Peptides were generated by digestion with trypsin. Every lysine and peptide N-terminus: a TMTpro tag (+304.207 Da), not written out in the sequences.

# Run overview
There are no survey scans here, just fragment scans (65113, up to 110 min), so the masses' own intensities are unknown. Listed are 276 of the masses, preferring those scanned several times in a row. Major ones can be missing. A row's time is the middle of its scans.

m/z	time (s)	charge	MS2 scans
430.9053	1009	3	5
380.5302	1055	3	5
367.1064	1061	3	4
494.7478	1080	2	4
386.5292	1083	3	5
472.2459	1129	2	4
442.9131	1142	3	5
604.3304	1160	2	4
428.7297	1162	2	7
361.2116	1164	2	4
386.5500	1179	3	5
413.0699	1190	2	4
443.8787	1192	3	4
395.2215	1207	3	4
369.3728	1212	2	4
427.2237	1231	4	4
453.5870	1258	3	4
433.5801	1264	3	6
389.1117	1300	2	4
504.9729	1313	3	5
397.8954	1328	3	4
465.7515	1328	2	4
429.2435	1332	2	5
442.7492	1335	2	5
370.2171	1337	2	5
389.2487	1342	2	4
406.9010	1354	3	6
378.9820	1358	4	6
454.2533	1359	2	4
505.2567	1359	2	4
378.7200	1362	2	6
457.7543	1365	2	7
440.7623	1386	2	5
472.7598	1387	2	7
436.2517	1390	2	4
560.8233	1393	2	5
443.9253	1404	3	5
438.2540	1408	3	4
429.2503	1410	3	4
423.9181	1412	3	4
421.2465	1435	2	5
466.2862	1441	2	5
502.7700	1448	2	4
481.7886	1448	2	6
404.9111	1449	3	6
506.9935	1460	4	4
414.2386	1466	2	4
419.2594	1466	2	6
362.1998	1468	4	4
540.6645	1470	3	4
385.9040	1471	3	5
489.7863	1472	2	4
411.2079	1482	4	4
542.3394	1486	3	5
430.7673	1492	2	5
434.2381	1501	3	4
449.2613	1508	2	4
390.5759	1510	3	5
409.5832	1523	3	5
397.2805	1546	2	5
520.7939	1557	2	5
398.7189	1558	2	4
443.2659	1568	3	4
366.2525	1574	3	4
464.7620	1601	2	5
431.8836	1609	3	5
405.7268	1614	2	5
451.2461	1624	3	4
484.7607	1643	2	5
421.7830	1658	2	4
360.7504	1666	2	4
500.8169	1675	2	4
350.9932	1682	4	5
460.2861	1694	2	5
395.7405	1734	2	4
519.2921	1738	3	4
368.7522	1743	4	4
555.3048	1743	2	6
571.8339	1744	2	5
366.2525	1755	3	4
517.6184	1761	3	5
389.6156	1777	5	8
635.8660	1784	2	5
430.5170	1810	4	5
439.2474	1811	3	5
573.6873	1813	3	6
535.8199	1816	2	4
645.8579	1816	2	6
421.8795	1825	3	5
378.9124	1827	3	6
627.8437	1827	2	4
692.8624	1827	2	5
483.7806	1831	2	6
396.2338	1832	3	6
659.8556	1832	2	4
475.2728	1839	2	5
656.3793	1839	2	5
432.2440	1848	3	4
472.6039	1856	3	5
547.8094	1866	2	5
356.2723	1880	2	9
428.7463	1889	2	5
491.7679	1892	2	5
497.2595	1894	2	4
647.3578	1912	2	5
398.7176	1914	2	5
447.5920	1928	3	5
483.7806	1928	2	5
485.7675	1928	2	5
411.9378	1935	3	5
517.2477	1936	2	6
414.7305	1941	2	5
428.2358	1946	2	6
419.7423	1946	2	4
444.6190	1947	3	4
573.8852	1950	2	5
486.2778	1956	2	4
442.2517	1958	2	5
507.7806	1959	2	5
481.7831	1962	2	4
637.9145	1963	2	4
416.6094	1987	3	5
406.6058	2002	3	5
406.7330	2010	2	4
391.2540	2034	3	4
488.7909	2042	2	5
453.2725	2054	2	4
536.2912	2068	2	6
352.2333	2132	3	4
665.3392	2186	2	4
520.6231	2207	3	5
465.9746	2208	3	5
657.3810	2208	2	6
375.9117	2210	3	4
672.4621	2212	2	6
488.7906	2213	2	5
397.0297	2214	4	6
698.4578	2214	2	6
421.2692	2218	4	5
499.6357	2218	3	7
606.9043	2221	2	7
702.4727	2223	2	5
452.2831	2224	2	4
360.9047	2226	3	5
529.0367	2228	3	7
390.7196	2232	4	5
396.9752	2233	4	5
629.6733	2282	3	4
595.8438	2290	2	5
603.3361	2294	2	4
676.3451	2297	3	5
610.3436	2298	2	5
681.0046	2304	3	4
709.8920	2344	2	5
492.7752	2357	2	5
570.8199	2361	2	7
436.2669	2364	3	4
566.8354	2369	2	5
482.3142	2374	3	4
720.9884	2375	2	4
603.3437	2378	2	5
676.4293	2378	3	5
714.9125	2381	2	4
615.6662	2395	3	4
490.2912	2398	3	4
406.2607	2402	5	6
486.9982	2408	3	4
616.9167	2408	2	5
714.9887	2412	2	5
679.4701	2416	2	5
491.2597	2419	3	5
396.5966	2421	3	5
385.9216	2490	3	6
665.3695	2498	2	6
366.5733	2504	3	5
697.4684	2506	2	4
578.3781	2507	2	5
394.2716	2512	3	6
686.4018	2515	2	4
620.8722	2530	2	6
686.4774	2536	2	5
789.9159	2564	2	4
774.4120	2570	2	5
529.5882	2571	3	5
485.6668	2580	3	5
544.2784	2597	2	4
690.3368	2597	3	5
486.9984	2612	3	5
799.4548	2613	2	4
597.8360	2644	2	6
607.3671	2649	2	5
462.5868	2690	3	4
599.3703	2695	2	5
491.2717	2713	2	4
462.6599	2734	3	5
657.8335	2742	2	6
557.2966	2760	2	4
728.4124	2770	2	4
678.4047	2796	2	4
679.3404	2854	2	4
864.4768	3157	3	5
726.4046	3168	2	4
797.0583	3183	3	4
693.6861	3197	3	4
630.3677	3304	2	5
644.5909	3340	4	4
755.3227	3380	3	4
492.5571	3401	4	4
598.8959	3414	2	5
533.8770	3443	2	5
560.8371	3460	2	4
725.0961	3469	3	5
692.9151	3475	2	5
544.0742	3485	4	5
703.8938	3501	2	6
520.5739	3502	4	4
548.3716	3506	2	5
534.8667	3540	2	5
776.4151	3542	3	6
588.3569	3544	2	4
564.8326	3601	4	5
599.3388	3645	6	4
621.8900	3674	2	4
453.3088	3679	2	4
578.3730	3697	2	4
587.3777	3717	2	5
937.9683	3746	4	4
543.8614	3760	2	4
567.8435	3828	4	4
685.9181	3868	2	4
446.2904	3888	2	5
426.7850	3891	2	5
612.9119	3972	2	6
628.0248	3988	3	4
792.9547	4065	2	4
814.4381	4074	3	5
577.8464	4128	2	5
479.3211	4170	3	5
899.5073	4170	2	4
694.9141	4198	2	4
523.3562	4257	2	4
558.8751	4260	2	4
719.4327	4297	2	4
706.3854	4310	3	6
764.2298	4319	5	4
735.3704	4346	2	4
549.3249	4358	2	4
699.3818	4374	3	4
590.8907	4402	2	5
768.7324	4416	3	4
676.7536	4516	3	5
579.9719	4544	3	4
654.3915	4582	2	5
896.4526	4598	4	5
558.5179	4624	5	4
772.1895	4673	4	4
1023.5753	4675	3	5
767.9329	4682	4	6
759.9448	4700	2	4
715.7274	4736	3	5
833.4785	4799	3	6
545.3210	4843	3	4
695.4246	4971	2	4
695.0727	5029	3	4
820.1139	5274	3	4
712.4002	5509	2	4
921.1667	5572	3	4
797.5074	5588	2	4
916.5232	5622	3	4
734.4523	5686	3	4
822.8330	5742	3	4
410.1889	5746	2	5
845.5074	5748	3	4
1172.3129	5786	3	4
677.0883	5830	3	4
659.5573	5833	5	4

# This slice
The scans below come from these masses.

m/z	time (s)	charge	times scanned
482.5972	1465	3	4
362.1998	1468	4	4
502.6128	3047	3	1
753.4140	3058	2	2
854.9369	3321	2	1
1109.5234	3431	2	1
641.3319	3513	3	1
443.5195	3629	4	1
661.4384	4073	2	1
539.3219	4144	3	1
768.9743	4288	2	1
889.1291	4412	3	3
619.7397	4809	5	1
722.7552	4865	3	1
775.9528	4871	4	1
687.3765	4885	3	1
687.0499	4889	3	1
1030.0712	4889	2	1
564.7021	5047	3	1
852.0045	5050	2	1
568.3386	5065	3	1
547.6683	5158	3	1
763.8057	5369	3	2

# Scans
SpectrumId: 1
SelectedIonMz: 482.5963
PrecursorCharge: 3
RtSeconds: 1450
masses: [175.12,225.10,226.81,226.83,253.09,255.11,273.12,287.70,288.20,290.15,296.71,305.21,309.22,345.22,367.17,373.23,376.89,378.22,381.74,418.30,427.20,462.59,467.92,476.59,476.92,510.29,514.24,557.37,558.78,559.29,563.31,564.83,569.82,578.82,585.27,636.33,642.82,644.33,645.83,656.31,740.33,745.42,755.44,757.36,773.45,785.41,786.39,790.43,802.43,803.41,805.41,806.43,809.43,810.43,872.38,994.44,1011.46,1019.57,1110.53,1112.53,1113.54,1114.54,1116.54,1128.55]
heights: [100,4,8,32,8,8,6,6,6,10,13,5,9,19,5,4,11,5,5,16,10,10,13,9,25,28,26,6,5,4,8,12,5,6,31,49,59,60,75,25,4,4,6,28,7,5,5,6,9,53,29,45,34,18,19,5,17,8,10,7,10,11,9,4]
Putative peptide: IRDTAASHDR, confident
Marked peaks: y1 175.12, y2 290.15, y3 427.20, y4 514.24, y5 585.27, y6 656.31, y7 757.36, y8 872.38, b1 418.30, b2++ 287.70, b3++ 345.22, b7 1019.57, b7++ 510.29, b8++ 578.82, b9++ 636.33, y2-NH3 273.12, y7-NH3 740.33, y9-NH3 1011.46, b2-NH3 557.37, b4-NH3 773.45, b8-H2O++ 569.82, parent-H2O+++ 476.59, parent-NH3+++ 476.92, int(SH) 225.10, int(HD) 253.09, int(AASH) 367.17, cleaved tag 305.21

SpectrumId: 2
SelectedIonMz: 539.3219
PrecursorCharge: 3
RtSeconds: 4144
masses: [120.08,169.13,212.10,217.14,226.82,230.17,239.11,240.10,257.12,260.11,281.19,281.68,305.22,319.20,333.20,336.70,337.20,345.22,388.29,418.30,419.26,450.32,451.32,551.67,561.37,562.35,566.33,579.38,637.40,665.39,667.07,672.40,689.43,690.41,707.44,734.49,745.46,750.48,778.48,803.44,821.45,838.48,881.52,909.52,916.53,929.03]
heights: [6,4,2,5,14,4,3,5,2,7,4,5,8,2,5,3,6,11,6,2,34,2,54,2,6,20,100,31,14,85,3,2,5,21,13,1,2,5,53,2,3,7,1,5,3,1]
Putative peptide: NFVLMQQK, confident
Marked peaks: y1 451.32, y2 579.38, y3 707.44, y4 838.48, b1 419.26, b2 566.33, b3 665.39, b4 778.48, b5 909.52, y2-H2O 561.37, y2-NH3 562.35, y2-NH3++ 281.68, y3-H2O 689.43, y3-NH3 690.41, y4-NH3 821.45, a3 637.40, a4 750.48, a5 881.52, int(QQ) 257.12, int(MQ) 260.11, F immonium 120.08, cleaved tag 305.22

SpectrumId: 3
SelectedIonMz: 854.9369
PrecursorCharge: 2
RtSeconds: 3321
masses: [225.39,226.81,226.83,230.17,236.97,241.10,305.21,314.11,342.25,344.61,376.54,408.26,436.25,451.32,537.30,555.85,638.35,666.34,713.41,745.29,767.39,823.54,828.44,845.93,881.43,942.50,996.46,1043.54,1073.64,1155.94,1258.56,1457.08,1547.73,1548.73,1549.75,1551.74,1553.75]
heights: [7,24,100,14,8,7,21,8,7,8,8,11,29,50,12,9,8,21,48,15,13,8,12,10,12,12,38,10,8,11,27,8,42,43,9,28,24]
Putative peptide: MTETGGN[+0.9840]FDK, confident
Marked peaks: y1 451.32, y3 713.41, y4 828.44, y7 1043.54, b1 436.25, b2 537.30, b3 666.34, b4 767.39, b6 881.43, b7 996.46, b9 1258.56, a1 408.26, a3 638.35, parent-H2O++ 845.93, cleaved tag 305.21

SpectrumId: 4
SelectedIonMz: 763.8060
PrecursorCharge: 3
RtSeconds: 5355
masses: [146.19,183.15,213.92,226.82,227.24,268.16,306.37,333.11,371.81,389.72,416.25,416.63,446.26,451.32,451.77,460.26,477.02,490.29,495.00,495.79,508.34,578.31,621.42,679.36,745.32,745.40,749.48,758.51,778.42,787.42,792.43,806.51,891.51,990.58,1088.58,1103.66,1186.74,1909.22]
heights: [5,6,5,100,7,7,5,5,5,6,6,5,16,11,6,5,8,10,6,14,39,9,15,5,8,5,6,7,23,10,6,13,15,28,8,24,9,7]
Putative peptide: GTN[+0.9840]TVIVLPIGIGQLGK, fairly confident
Marked peaks: y1 451.32, y2 508.34, y3 621.42, y4 749.48, y5 806.51, y9 1186.74, b3 578.31, b4 679.36, b5 778.42, b6 891.51, b7 990.58, b8 1103.66, int(PIG) 268.16

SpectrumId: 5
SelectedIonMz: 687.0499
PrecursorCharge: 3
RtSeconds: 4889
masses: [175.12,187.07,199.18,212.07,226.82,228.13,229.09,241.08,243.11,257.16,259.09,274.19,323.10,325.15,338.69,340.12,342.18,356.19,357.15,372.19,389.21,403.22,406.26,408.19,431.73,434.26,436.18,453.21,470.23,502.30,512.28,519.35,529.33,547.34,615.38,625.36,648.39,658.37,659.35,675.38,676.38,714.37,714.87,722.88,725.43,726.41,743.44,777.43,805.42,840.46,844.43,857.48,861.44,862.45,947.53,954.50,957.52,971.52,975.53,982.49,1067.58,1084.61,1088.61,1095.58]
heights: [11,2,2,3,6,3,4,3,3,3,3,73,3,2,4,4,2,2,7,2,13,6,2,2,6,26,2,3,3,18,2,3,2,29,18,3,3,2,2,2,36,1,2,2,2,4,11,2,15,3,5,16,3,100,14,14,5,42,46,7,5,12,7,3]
Putative peptide: EIEEGLINNQILDVR, confident
Marked peaks: y1 175.12, y2 274.19, y3 389.21, y4 502.30, y5 615.38, y6 743.44, y7 857.48, y8 971.52, y9 1084.61, b1 434.26, b2 547.34, b3 676.38, b4 805.42, b5 862.45, b6 975.53, b7 1088.61, y2-NH3 257.16, y3-NH3 372.19, y6-H2O 725.43, y6-NH3 726.41, y7-NH3 840.46, y8-NH3 954.50, y9-NH3 1067.58, b2-H2O 529.33, b3-H2O 658.37, b5-H2O 844.43, b6-H2O 957.52, a1 406.26, a2 519.35, a3 648.39, a4 777.43, a6 947.53, int(EG) 187.07, int(IN) 228.13, int(NN) 229.09, int(EE-H2O) 241.08, int(NQ) 243.11, int(EE) 259.09, int(INN) 342.18, int(NQI) 356.19, int(NNQ) 357.15, int(INNQ) 470.23

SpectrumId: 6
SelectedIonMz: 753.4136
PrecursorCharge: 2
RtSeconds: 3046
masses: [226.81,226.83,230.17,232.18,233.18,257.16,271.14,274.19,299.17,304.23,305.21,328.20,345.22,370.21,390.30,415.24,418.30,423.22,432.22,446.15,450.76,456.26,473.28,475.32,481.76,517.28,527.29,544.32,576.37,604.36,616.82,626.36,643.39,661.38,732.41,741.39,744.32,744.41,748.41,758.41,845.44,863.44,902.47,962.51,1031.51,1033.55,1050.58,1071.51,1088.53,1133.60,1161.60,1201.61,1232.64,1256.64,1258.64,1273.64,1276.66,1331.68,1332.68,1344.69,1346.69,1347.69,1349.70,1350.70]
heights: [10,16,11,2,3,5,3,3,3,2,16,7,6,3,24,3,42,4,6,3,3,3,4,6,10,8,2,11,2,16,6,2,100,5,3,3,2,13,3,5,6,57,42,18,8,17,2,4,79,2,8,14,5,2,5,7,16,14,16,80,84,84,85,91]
Putative peptide: IGEGSDVAQAVR, confident
Marked peaks: y2 274.19, y3 345.22, y4 473.28, y5 544.32, y6 643.39, y7 758.41, y8 845.44, y9 902.47, y10 1031.51, y11 1088.53, b1 418.30, b2 475.32, b3 604.36, b4 661.38, b5 748.41, b6 863.44, b7 962.51, b8 1033.55, b9 1161.60, b10 1232.64, y2-NH3 257.16, y3-NH3 328.20, y4-NH3 456.26, y5-NH3 527.29, y6-NH3 626.36, y7-NH3 741.39, y11-NH3 1071.51, a1 390.30, a3 576.37, a9 1133.60, parent-H2O++ 744.41, int(AQA) 271.14, int(VAQ) 299.17, int(VAQA) 370.21, cleaved tag 305.21

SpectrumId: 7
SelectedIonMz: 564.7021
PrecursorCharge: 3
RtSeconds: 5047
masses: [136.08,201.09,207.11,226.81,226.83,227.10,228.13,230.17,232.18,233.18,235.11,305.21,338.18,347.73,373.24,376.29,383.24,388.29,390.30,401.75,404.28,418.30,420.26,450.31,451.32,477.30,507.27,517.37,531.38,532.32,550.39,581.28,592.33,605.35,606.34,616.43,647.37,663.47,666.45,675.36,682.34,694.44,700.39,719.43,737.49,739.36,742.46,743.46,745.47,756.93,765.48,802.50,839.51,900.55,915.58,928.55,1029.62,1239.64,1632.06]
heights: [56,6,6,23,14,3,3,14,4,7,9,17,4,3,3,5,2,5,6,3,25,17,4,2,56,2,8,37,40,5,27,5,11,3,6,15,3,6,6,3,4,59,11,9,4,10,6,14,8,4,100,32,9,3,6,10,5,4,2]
Putative peptide: VIVEGINLVK, confident
Marked peaks: y1 451.32, y2 550.39, y3 663.47, b1 404.28, b2 517.37, b3 616.43, b4 745.47, b5 802.50, b6 915.58, b7 1029.62, a1 376.29, cleaved tag 305.21

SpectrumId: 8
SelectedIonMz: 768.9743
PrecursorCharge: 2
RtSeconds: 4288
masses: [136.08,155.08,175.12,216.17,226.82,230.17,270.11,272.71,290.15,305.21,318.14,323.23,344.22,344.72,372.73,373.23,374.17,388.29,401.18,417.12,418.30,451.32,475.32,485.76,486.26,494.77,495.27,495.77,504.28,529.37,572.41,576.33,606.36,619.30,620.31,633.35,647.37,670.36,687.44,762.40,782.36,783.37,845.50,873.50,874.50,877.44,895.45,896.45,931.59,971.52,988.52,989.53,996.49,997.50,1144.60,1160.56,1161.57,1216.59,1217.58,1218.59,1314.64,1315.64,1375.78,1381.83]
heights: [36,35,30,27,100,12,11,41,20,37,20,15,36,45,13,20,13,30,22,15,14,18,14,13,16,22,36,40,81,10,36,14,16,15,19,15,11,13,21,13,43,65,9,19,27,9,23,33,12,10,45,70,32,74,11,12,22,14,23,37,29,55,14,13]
Putative peptide: IGMPIVNGK, fairly confident
Marked peaks: y1 451.32, y6 931.59, b1 418.30, b2 475.32, b3 606.36, cleaved tag 305.21

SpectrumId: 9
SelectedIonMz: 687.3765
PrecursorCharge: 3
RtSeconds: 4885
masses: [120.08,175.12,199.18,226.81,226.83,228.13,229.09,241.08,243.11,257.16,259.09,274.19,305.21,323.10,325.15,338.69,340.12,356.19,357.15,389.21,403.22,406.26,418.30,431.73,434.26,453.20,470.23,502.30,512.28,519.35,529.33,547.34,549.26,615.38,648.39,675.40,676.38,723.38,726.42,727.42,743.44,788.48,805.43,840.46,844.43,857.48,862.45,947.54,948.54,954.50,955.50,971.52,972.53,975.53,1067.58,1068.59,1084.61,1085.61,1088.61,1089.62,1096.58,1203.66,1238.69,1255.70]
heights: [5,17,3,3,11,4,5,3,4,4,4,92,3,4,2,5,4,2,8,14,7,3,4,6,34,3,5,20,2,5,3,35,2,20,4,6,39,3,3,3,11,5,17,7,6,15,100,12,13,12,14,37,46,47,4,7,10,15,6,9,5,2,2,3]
Putative peptide: EIEEGLINNQILDVR at M+1, doubtful / EIEEGLIN[+0.9840]NQILDVR, doubtful
Marked peaks under the best match: y1 175.12, y2 274.19, y3 389.21, y4 502.30, y5 615.38, y6 743.44, y7 857.48, y8 971.52, y9 1084.61, b1 434.26, b2 547.34, b3 676.38, b4 805.43, b5 862.45, b6 975.53, b7 1088.61, y2-NH3 257.16, y6-NH3 726.42, y7-NH3 840.46, y8-NH3 954.50, y9-NH3 1067.58, b2-H2O 529.33, b5-H2O 844.43, a1 406.26, a2 519.35, a3 648.39, a6 947.54, int(IN) 228.13, int(NN) 229.09, int(EE-H2O) 241.08, int(NQ) 243.11, int(EE) 259.09, int(NQI) 356.19, int(NNQ) 357.15, int(INNQ) 470.23, cleaved tag 305.21, y6-NH3 13C 727.42, a6 13C 948.54, y8-NH3 13C 955.50, y8 13C 972.53, y9-NH3 13C 1068.59, y9 13C 1085.61, b7 13C 1089.62

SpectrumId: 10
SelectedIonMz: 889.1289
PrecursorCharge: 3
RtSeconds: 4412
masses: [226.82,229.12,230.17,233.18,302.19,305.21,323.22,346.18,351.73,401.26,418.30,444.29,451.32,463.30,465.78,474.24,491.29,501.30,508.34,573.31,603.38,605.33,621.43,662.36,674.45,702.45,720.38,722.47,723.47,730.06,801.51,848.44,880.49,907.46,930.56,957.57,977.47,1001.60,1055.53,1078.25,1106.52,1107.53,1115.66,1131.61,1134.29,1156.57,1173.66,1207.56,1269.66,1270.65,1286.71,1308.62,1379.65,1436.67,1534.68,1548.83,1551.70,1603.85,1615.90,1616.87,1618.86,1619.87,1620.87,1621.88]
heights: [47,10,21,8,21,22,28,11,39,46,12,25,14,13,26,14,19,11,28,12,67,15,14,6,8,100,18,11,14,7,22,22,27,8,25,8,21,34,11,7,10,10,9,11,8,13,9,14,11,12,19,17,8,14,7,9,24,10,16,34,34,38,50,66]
Putative peptide: unknown

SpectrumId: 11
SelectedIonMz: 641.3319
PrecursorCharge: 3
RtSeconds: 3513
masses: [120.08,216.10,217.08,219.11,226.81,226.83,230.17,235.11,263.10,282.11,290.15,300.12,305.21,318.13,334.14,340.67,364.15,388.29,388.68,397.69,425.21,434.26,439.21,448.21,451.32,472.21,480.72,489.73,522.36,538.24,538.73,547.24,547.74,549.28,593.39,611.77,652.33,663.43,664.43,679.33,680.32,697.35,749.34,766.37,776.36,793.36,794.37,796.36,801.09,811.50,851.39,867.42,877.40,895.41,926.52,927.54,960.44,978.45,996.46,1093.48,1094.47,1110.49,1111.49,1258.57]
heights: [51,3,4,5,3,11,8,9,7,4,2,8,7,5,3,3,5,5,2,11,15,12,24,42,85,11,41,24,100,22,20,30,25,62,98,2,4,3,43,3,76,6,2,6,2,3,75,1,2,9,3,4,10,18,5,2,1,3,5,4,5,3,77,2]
Putative peptide: EDMNTTDFAAAK, confident
Marked peaks: y1 451.32, y2 522.36, y3 593.39, y4 664.43, y5 811.50, y6 926.52, b1 434.26, b2 549.28, b3 680.32, b4 794.37, b5 895.41, b6 996.46, b7 1111.49, b4-H2O 776.36, b5-H2O 877.40, b6-H2O 978.45, b7-H2O 1093.48, b7-NH3 1094.47, a3 652.33, a4 766.37, a5 867.42, int(NT) 216.10, int(TD) 217.08, int(FA) 219.11, int(DF-CO) 235.11, int(DF) 263.10, int(FAA) 290.15, int(TTD-H2O) 300.12, int(TTD) 318.13, int(DFA) 334.14, int(TDF) 364.15, F immonium 120.08, cleaved tag 305.21

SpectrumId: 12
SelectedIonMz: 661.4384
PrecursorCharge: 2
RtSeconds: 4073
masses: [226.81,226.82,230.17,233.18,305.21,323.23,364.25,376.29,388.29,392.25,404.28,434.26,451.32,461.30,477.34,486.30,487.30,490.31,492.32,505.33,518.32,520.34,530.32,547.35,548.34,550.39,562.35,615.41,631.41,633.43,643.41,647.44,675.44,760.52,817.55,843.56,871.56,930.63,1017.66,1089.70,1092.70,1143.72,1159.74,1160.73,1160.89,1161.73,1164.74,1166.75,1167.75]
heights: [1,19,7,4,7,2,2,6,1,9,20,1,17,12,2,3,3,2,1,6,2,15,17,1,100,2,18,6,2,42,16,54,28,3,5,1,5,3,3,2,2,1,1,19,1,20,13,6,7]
Putative peptide: SLGLPVK, leaning / SLGIPVK, doubtful
Marked peaks under the best match: y1 451.32, y2 550.39, y3 647.44, y4 760.52, y5 817.55, y6 930.63, b1 392.25, b2 505.33, b3 562.35, b4 675.44, b6 871.56, a1 364.25, a2 477.34, a6 843.56, cleaved tag 305.21

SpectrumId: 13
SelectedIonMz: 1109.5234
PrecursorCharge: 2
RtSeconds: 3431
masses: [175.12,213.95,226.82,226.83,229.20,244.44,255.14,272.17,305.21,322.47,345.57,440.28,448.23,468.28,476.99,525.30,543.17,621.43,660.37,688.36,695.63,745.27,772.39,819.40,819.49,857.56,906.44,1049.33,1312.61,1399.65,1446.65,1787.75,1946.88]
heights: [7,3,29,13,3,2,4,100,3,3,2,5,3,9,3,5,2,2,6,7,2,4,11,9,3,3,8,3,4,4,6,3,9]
Putative peptide: YGYMSPEQADGQSIDPR, confident
Marked peaks: y1 175.12, y2 272.17, y7 772.39, y12 1312.61, y13 1399.65, b1 468.28, b2 525.30, b3 688.36, b4 819.40, b5 906.44, b10 1446.65, b15 1946.88, y2-NH3 255.14, a1 440.28, a3 660.37, cleaved tag 305.21

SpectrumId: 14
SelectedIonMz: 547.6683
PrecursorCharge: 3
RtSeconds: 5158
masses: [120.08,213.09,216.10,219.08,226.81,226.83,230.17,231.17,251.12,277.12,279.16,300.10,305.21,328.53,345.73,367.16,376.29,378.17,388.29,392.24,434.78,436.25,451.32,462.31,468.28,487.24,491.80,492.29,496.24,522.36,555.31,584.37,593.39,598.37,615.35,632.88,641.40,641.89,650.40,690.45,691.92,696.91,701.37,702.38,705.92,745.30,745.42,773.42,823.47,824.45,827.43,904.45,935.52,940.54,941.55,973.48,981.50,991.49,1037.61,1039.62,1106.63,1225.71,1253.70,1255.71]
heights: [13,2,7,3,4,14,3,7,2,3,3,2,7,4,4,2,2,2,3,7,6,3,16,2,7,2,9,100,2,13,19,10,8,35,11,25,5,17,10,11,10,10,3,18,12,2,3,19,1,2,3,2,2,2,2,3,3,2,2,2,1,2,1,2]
Putative peptide: MKDLVSQLV, leaning
Marked peaks: y2 231.17, b1 436.25, b2++ 434.78, b3++ 492.29, b5++ 598.37, b6++ 641.89, b7++ 705.92, b6-H2O++ 632.88, b7-H2O++ 696.91, int(SQ) 216.10, cleaved tag 305.21
Probably mixed in: SYFAMSMFETPAAK [z=4] - y1 451.32, y2 522.36, b2 555.31, y3 593.39, y4 690.45, b3 702.38, b4 773.42, b5 904.45, b6 991.49

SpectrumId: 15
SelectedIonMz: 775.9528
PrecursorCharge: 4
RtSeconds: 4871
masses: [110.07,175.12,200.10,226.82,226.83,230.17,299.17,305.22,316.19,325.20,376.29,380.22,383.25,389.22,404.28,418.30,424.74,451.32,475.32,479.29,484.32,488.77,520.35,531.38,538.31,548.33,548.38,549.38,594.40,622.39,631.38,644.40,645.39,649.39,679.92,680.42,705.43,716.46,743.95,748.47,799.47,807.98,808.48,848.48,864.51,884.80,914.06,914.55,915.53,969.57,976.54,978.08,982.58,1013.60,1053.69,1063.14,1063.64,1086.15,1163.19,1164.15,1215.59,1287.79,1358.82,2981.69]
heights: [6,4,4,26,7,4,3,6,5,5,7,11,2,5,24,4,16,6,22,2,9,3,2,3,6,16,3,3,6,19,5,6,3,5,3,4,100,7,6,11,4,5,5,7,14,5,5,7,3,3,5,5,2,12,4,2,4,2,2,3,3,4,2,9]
Putative peptide: SGVTQAQVAQVLQQAYAHKPLVR, confident
Marked peaks: y1 175.12, y4 484.32, y6 1053.69, y8 1287.79, y8++ 644.40, y9 1358.82, y9++ 679.92, y10++ 743.95, y11++ 807.98, y12++ 864.51, y13++ 914.06, y14++ 978.08, y15++ 1013.60, y16++ 1063.14, b3 548.33, b4 649.39, b6 848.48, b7 976.54, y11-NH3++ 799.47, y14-NH3++ 969.57, b4-H2O 631.38, a3 520.35, int(AQV) 299.17, H immonium 110.07, cleaved tag 305.22, y9++ 13C 680.42, y11++ 13C 808.48, y13++ 13C 914.55, y16++ 13C 1063.64

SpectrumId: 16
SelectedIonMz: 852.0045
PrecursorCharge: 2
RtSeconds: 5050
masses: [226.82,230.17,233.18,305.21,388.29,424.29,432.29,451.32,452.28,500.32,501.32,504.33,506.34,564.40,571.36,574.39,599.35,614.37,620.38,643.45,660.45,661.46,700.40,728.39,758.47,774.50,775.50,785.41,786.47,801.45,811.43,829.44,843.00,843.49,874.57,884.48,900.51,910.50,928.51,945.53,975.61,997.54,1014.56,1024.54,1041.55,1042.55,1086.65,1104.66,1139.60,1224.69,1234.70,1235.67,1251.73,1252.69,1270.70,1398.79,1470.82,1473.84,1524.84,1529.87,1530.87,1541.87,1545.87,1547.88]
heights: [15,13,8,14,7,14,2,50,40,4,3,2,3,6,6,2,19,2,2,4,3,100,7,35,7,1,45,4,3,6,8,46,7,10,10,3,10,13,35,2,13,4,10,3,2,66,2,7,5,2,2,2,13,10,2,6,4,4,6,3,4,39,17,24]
Putative peptide: FFETVNPLK, confident
Marked peaks: y1 451.32, y2 564.40, y3 661.46, y4 775.50, y5 874.57, y6 975.61, y7 1104.66, y8 1251.73, b1 452.28, b2 599.35, b3 728.39, b4 829.44, b5 928.51, b6 1042.55, b7 1139.60, b8 1252.69, y3-H2O 643.45, y4-NH3 758.47, y7-H2O 1086.65, b4-H2O 811.43, b5-H2O 910.50, b6-H2O 1024.54, b8-NH3 1235.67, a1 424.29, a2 571.36, a3 700.40, a4 801.45, a5 900.51, a6 1014.56, a8 1224.69, parent-H2O++ 843.00, parent-NH3++ 843.49, cleaved tag 305.21

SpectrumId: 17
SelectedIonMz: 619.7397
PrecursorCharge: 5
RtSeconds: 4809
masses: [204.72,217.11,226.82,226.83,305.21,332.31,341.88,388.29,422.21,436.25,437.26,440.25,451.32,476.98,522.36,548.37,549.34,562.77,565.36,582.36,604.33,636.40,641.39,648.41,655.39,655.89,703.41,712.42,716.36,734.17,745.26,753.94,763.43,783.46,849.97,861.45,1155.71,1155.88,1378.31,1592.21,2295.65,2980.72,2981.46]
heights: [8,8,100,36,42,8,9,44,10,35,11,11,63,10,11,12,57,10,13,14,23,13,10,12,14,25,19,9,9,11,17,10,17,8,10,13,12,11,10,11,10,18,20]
Putative peptide: MLVDNKPFTEAHFNLM[+15.9949]MK, fairly confident
Marked peaks: y1 451.32, y2 582.36, b1 436.25, b2 549.34, b3 648.41, b4 763.43, b6++ 655.39, cleaved tag 305.21

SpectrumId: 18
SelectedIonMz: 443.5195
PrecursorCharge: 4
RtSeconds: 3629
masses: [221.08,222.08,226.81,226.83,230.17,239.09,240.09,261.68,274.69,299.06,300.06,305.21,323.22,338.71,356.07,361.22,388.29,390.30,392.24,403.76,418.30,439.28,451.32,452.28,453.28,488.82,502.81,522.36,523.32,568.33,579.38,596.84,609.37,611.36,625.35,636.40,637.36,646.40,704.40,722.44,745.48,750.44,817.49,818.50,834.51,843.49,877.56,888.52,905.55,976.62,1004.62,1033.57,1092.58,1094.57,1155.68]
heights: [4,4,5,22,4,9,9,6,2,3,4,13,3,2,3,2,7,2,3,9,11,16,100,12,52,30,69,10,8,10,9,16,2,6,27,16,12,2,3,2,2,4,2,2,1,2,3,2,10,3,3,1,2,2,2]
Putative peptide: RPYIAVMGGAK, confident
Marked peaks: y1 451.32, y2 522.36, y2++ 261.68, y3 579.38, y4 636.40, b3++ 361.22, b4 834.51, b5 905.55, b5++ 453.28, b6 1004.62, b6++ 502.81, b7++ 568.33, b8++ 596.84, b9++ 625.35, b3-NH3 704.40, b4-NH3 817.49, b5-NH3 888.52, a5 877.56, a6 976.62, cleaved tag 305.21

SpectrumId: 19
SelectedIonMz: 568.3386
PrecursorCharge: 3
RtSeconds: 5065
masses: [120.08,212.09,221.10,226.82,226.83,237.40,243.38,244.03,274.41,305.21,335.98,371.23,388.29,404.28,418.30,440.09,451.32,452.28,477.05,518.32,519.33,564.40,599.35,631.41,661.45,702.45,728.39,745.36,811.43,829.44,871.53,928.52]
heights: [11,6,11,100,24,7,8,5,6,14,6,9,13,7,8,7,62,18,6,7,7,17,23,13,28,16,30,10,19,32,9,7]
Same neutral mass as scan 16, in a different charge state and at about the same time. Shared peaks include scan 16's b1, b2, b3, b4, y1, y2 and y3.
Putative peptide: FFETVNPLK, confident
Marked peaks: y1 451.32, y2 564.40, y3 661.45, b1 452.28, b2 599.35, b3 728.39, b4 829.44, b4-H2O 811.43, F immonium 120.08, cleaved tag 305.21

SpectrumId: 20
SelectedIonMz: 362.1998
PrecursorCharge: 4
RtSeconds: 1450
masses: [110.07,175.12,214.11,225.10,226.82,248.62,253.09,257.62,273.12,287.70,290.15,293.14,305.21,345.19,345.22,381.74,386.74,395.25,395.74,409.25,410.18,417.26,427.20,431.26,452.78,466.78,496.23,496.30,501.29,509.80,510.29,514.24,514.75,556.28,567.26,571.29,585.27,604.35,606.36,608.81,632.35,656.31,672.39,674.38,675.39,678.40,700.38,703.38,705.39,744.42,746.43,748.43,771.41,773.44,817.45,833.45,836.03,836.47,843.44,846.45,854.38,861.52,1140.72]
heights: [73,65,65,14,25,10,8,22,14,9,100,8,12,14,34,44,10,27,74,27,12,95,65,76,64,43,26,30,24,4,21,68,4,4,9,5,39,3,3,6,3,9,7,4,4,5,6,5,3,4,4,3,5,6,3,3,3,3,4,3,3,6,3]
Same neutral mass as scan 1, in a different charge state and at about the same time. Shared peaks include that scan's b3++, b7++, y1, y2, y3, y4, y5 and y6.
Putative peptide: IRDTAASHDR, confident
Marked peaks: y1 175.12, y2 290.15, y3 427.20, y3++ 214.11, y4 514.24, y4++ 257.62, y5 585.27, y5++ 293.14, y6 656.31, y9++ 514.75, b2++ 287.70, b3++ 345.22, b4++ 395.74, b5 861.52, b5++ 431.26, b6++ 466.78, b7++ 510.29, y2-NH3 273.12, y3-NH3 410.18, y4-H2O 496.23, y4-H2O++ 248.62, y5-H2O 567.26, y8-H2O 854.38, b4-NH3 773.44, b4-H2O++ 386.74, b7-H2O++ 501.29, int(SH) 225.10, int(HD) 253.09, H immonium 110.07, cleaved tag 305.21

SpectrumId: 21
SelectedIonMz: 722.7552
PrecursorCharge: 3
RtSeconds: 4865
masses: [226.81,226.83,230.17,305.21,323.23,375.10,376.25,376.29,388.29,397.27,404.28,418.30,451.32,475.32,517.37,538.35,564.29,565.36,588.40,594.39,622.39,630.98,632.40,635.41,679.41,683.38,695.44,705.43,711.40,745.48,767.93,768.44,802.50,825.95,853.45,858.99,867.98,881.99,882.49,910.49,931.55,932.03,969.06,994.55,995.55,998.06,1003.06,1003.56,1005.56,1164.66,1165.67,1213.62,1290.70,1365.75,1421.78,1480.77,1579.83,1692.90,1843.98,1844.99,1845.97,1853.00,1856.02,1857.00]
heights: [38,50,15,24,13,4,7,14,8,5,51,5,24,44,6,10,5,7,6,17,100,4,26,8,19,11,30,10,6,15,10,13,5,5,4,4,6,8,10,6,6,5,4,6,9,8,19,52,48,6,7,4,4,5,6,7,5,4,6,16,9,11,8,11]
Putative peptide: VIDIWAAANDRVSK, confident
Marked peaks: y1 451.32, y2 538.35, y4++ 397.27, y8 1164.66, y10 1421.78, y10++ 711.40, y11++ 767.93, y13++ 881.99, b1 404.28, b2 517.37, b3 632.40, b4 745.48, b5 931.55, y6-NH3 1005.56, a1 376.29, cleaved tag 305.21, y11++ 13C 768.44, y13++ 13C 882.49, y8 13C 1165.67

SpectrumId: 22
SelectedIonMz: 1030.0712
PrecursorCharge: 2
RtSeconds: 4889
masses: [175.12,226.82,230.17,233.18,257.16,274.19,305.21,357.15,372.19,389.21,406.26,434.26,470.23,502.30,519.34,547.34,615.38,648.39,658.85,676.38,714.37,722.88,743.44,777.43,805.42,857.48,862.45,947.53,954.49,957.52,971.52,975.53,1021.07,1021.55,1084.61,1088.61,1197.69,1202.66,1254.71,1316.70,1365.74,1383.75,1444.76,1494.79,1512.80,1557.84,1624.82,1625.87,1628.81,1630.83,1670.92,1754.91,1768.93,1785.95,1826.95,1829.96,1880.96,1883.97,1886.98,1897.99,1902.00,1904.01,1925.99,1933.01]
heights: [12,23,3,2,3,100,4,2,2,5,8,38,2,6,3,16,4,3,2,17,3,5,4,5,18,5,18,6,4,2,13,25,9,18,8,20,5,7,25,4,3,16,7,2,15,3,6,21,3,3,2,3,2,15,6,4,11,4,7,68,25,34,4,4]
Same neutral mass as scan 5, at another charge and at about the same time. Shared peaks include that scan's y2, y3, y4, y5, y6, y7, y8 and y9.
Putative peptide: EIEEGLINNQILDVR, confident
Marked peaks: y1 175.12, y2 274.19, y3 389.21, y4 502.30, y5 615.38, y6 743.44, y7 857.48, y8 971.52, y9 1084.61, y10 1197.69, y11 1254.71, y12 1383.75, y13 1512.80, y14 1625.87, b1 434.26, b2 547.34, b3 676.38, b4 805.42, b5 862.45, b6 975.53, b7 1088.61, b8 1202.66, b9 1316.70, b10 1444.76, b11 1557.84, b12 1670.92, b13 1785.95, y2-NH3 257.16, y3-NH3 372.19, y8-NH3 954.49, y12-H2O 1365.74, y13-H2O 1494.79, b6-H2O 957.52, b13-NH3 1768.93, a1 406.26, a2 519.34, a3 648.39, a4 777.43, a6 947.53, parent-H2O++ 1021.07, parent-NH3++ 1021.55, int(NNQ) 357.15, int(INNQ) 470.23, cleaved tag 305.21

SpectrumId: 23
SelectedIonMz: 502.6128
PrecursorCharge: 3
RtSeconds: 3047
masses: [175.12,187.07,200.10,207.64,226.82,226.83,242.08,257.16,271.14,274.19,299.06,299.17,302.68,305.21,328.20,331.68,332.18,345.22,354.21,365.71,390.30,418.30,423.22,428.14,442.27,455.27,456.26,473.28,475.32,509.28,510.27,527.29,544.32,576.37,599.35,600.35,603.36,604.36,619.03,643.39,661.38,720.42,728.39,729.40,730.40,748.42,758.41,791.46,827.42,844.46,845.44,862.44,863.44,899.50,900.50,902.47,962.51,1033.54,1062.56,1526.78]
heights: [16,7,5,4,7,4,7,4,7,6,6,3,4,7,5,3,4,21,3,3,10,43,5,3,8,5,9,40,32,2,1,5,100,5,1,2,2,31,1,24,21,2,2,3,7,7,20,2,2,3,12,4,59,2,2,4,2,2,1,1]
The same neutral mass as scan 6, at another charge and at about the same time. Recurring here: that scan's b8, y2, y3, y4, y5, y6, y7 and y9.
Putative peptide: IGEGSDVAQAVR, confident
Marked peaks: y1 175.12, y2 274.19, y3 345.22, y4 473.28, y5 544.32, y6 643.39, y7 758.41, y9 902.47, b1 418.30, b2 475.32, b3 604.36, b4 661.38, b5 748.42, b6 863.44, b7 962.51, b8 1033.54, y2-NH3 257.16, y3-NH3 328.20, y4-H2O 455.27, y4-NH3 456.26, y5-NH3 527.29, b5-H2O 730.40, a1 390.30, a3 576.37, a5 720.42, int(GE) 187.07, int(AQ) 200.10, int(AQA) 271.14, int(VAQ) 299.17, cleaved tag 305.21

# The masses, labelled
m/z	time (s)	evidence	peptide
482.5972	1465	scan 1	IRDTAASHDR
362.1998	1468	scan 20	IRDTAASHDR
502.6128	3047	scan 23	IGEGSDVAQAVR
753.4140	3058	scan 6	IGEGSDVAQAVR
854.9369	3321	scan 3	MTETGGN[+0.9840]FDK
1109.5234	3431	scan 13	YGYMSPEQADGQSIDPR
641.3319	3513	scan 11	EDMNTTDFAAAK
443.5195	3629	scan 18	RPYIAVMGGAK
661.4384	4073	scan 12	SLGLPVK (I or L uncertain)
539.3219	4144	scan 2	NFVLMQQK
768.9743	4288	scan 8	IGMPIVNGK
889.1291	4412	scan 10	unknown
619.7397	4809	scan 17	MLVDNKPFTEAHFNLM[+15.9949]MK
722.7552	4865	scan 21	VIDIWAAANDRVSK
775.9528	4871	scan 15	SGVTQAQVAQVLQQAYAHKPLVR
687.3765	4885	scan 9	EIEEGLINNQILDVR at M+1 (only a guess)
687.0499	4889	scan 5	EIEEGLINNQILDVR
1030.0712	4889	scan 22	EIEEGLINNQILDVR
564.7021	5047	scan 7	VIVEGINLVK
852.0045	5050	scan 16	FFETVNPLK
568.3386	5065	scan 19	FFETVNPLK
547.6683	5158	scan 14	MKDLVSQLV (uncertain)
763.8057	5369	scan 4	GTN[+0.9840]TVIVLPIGIGQLGK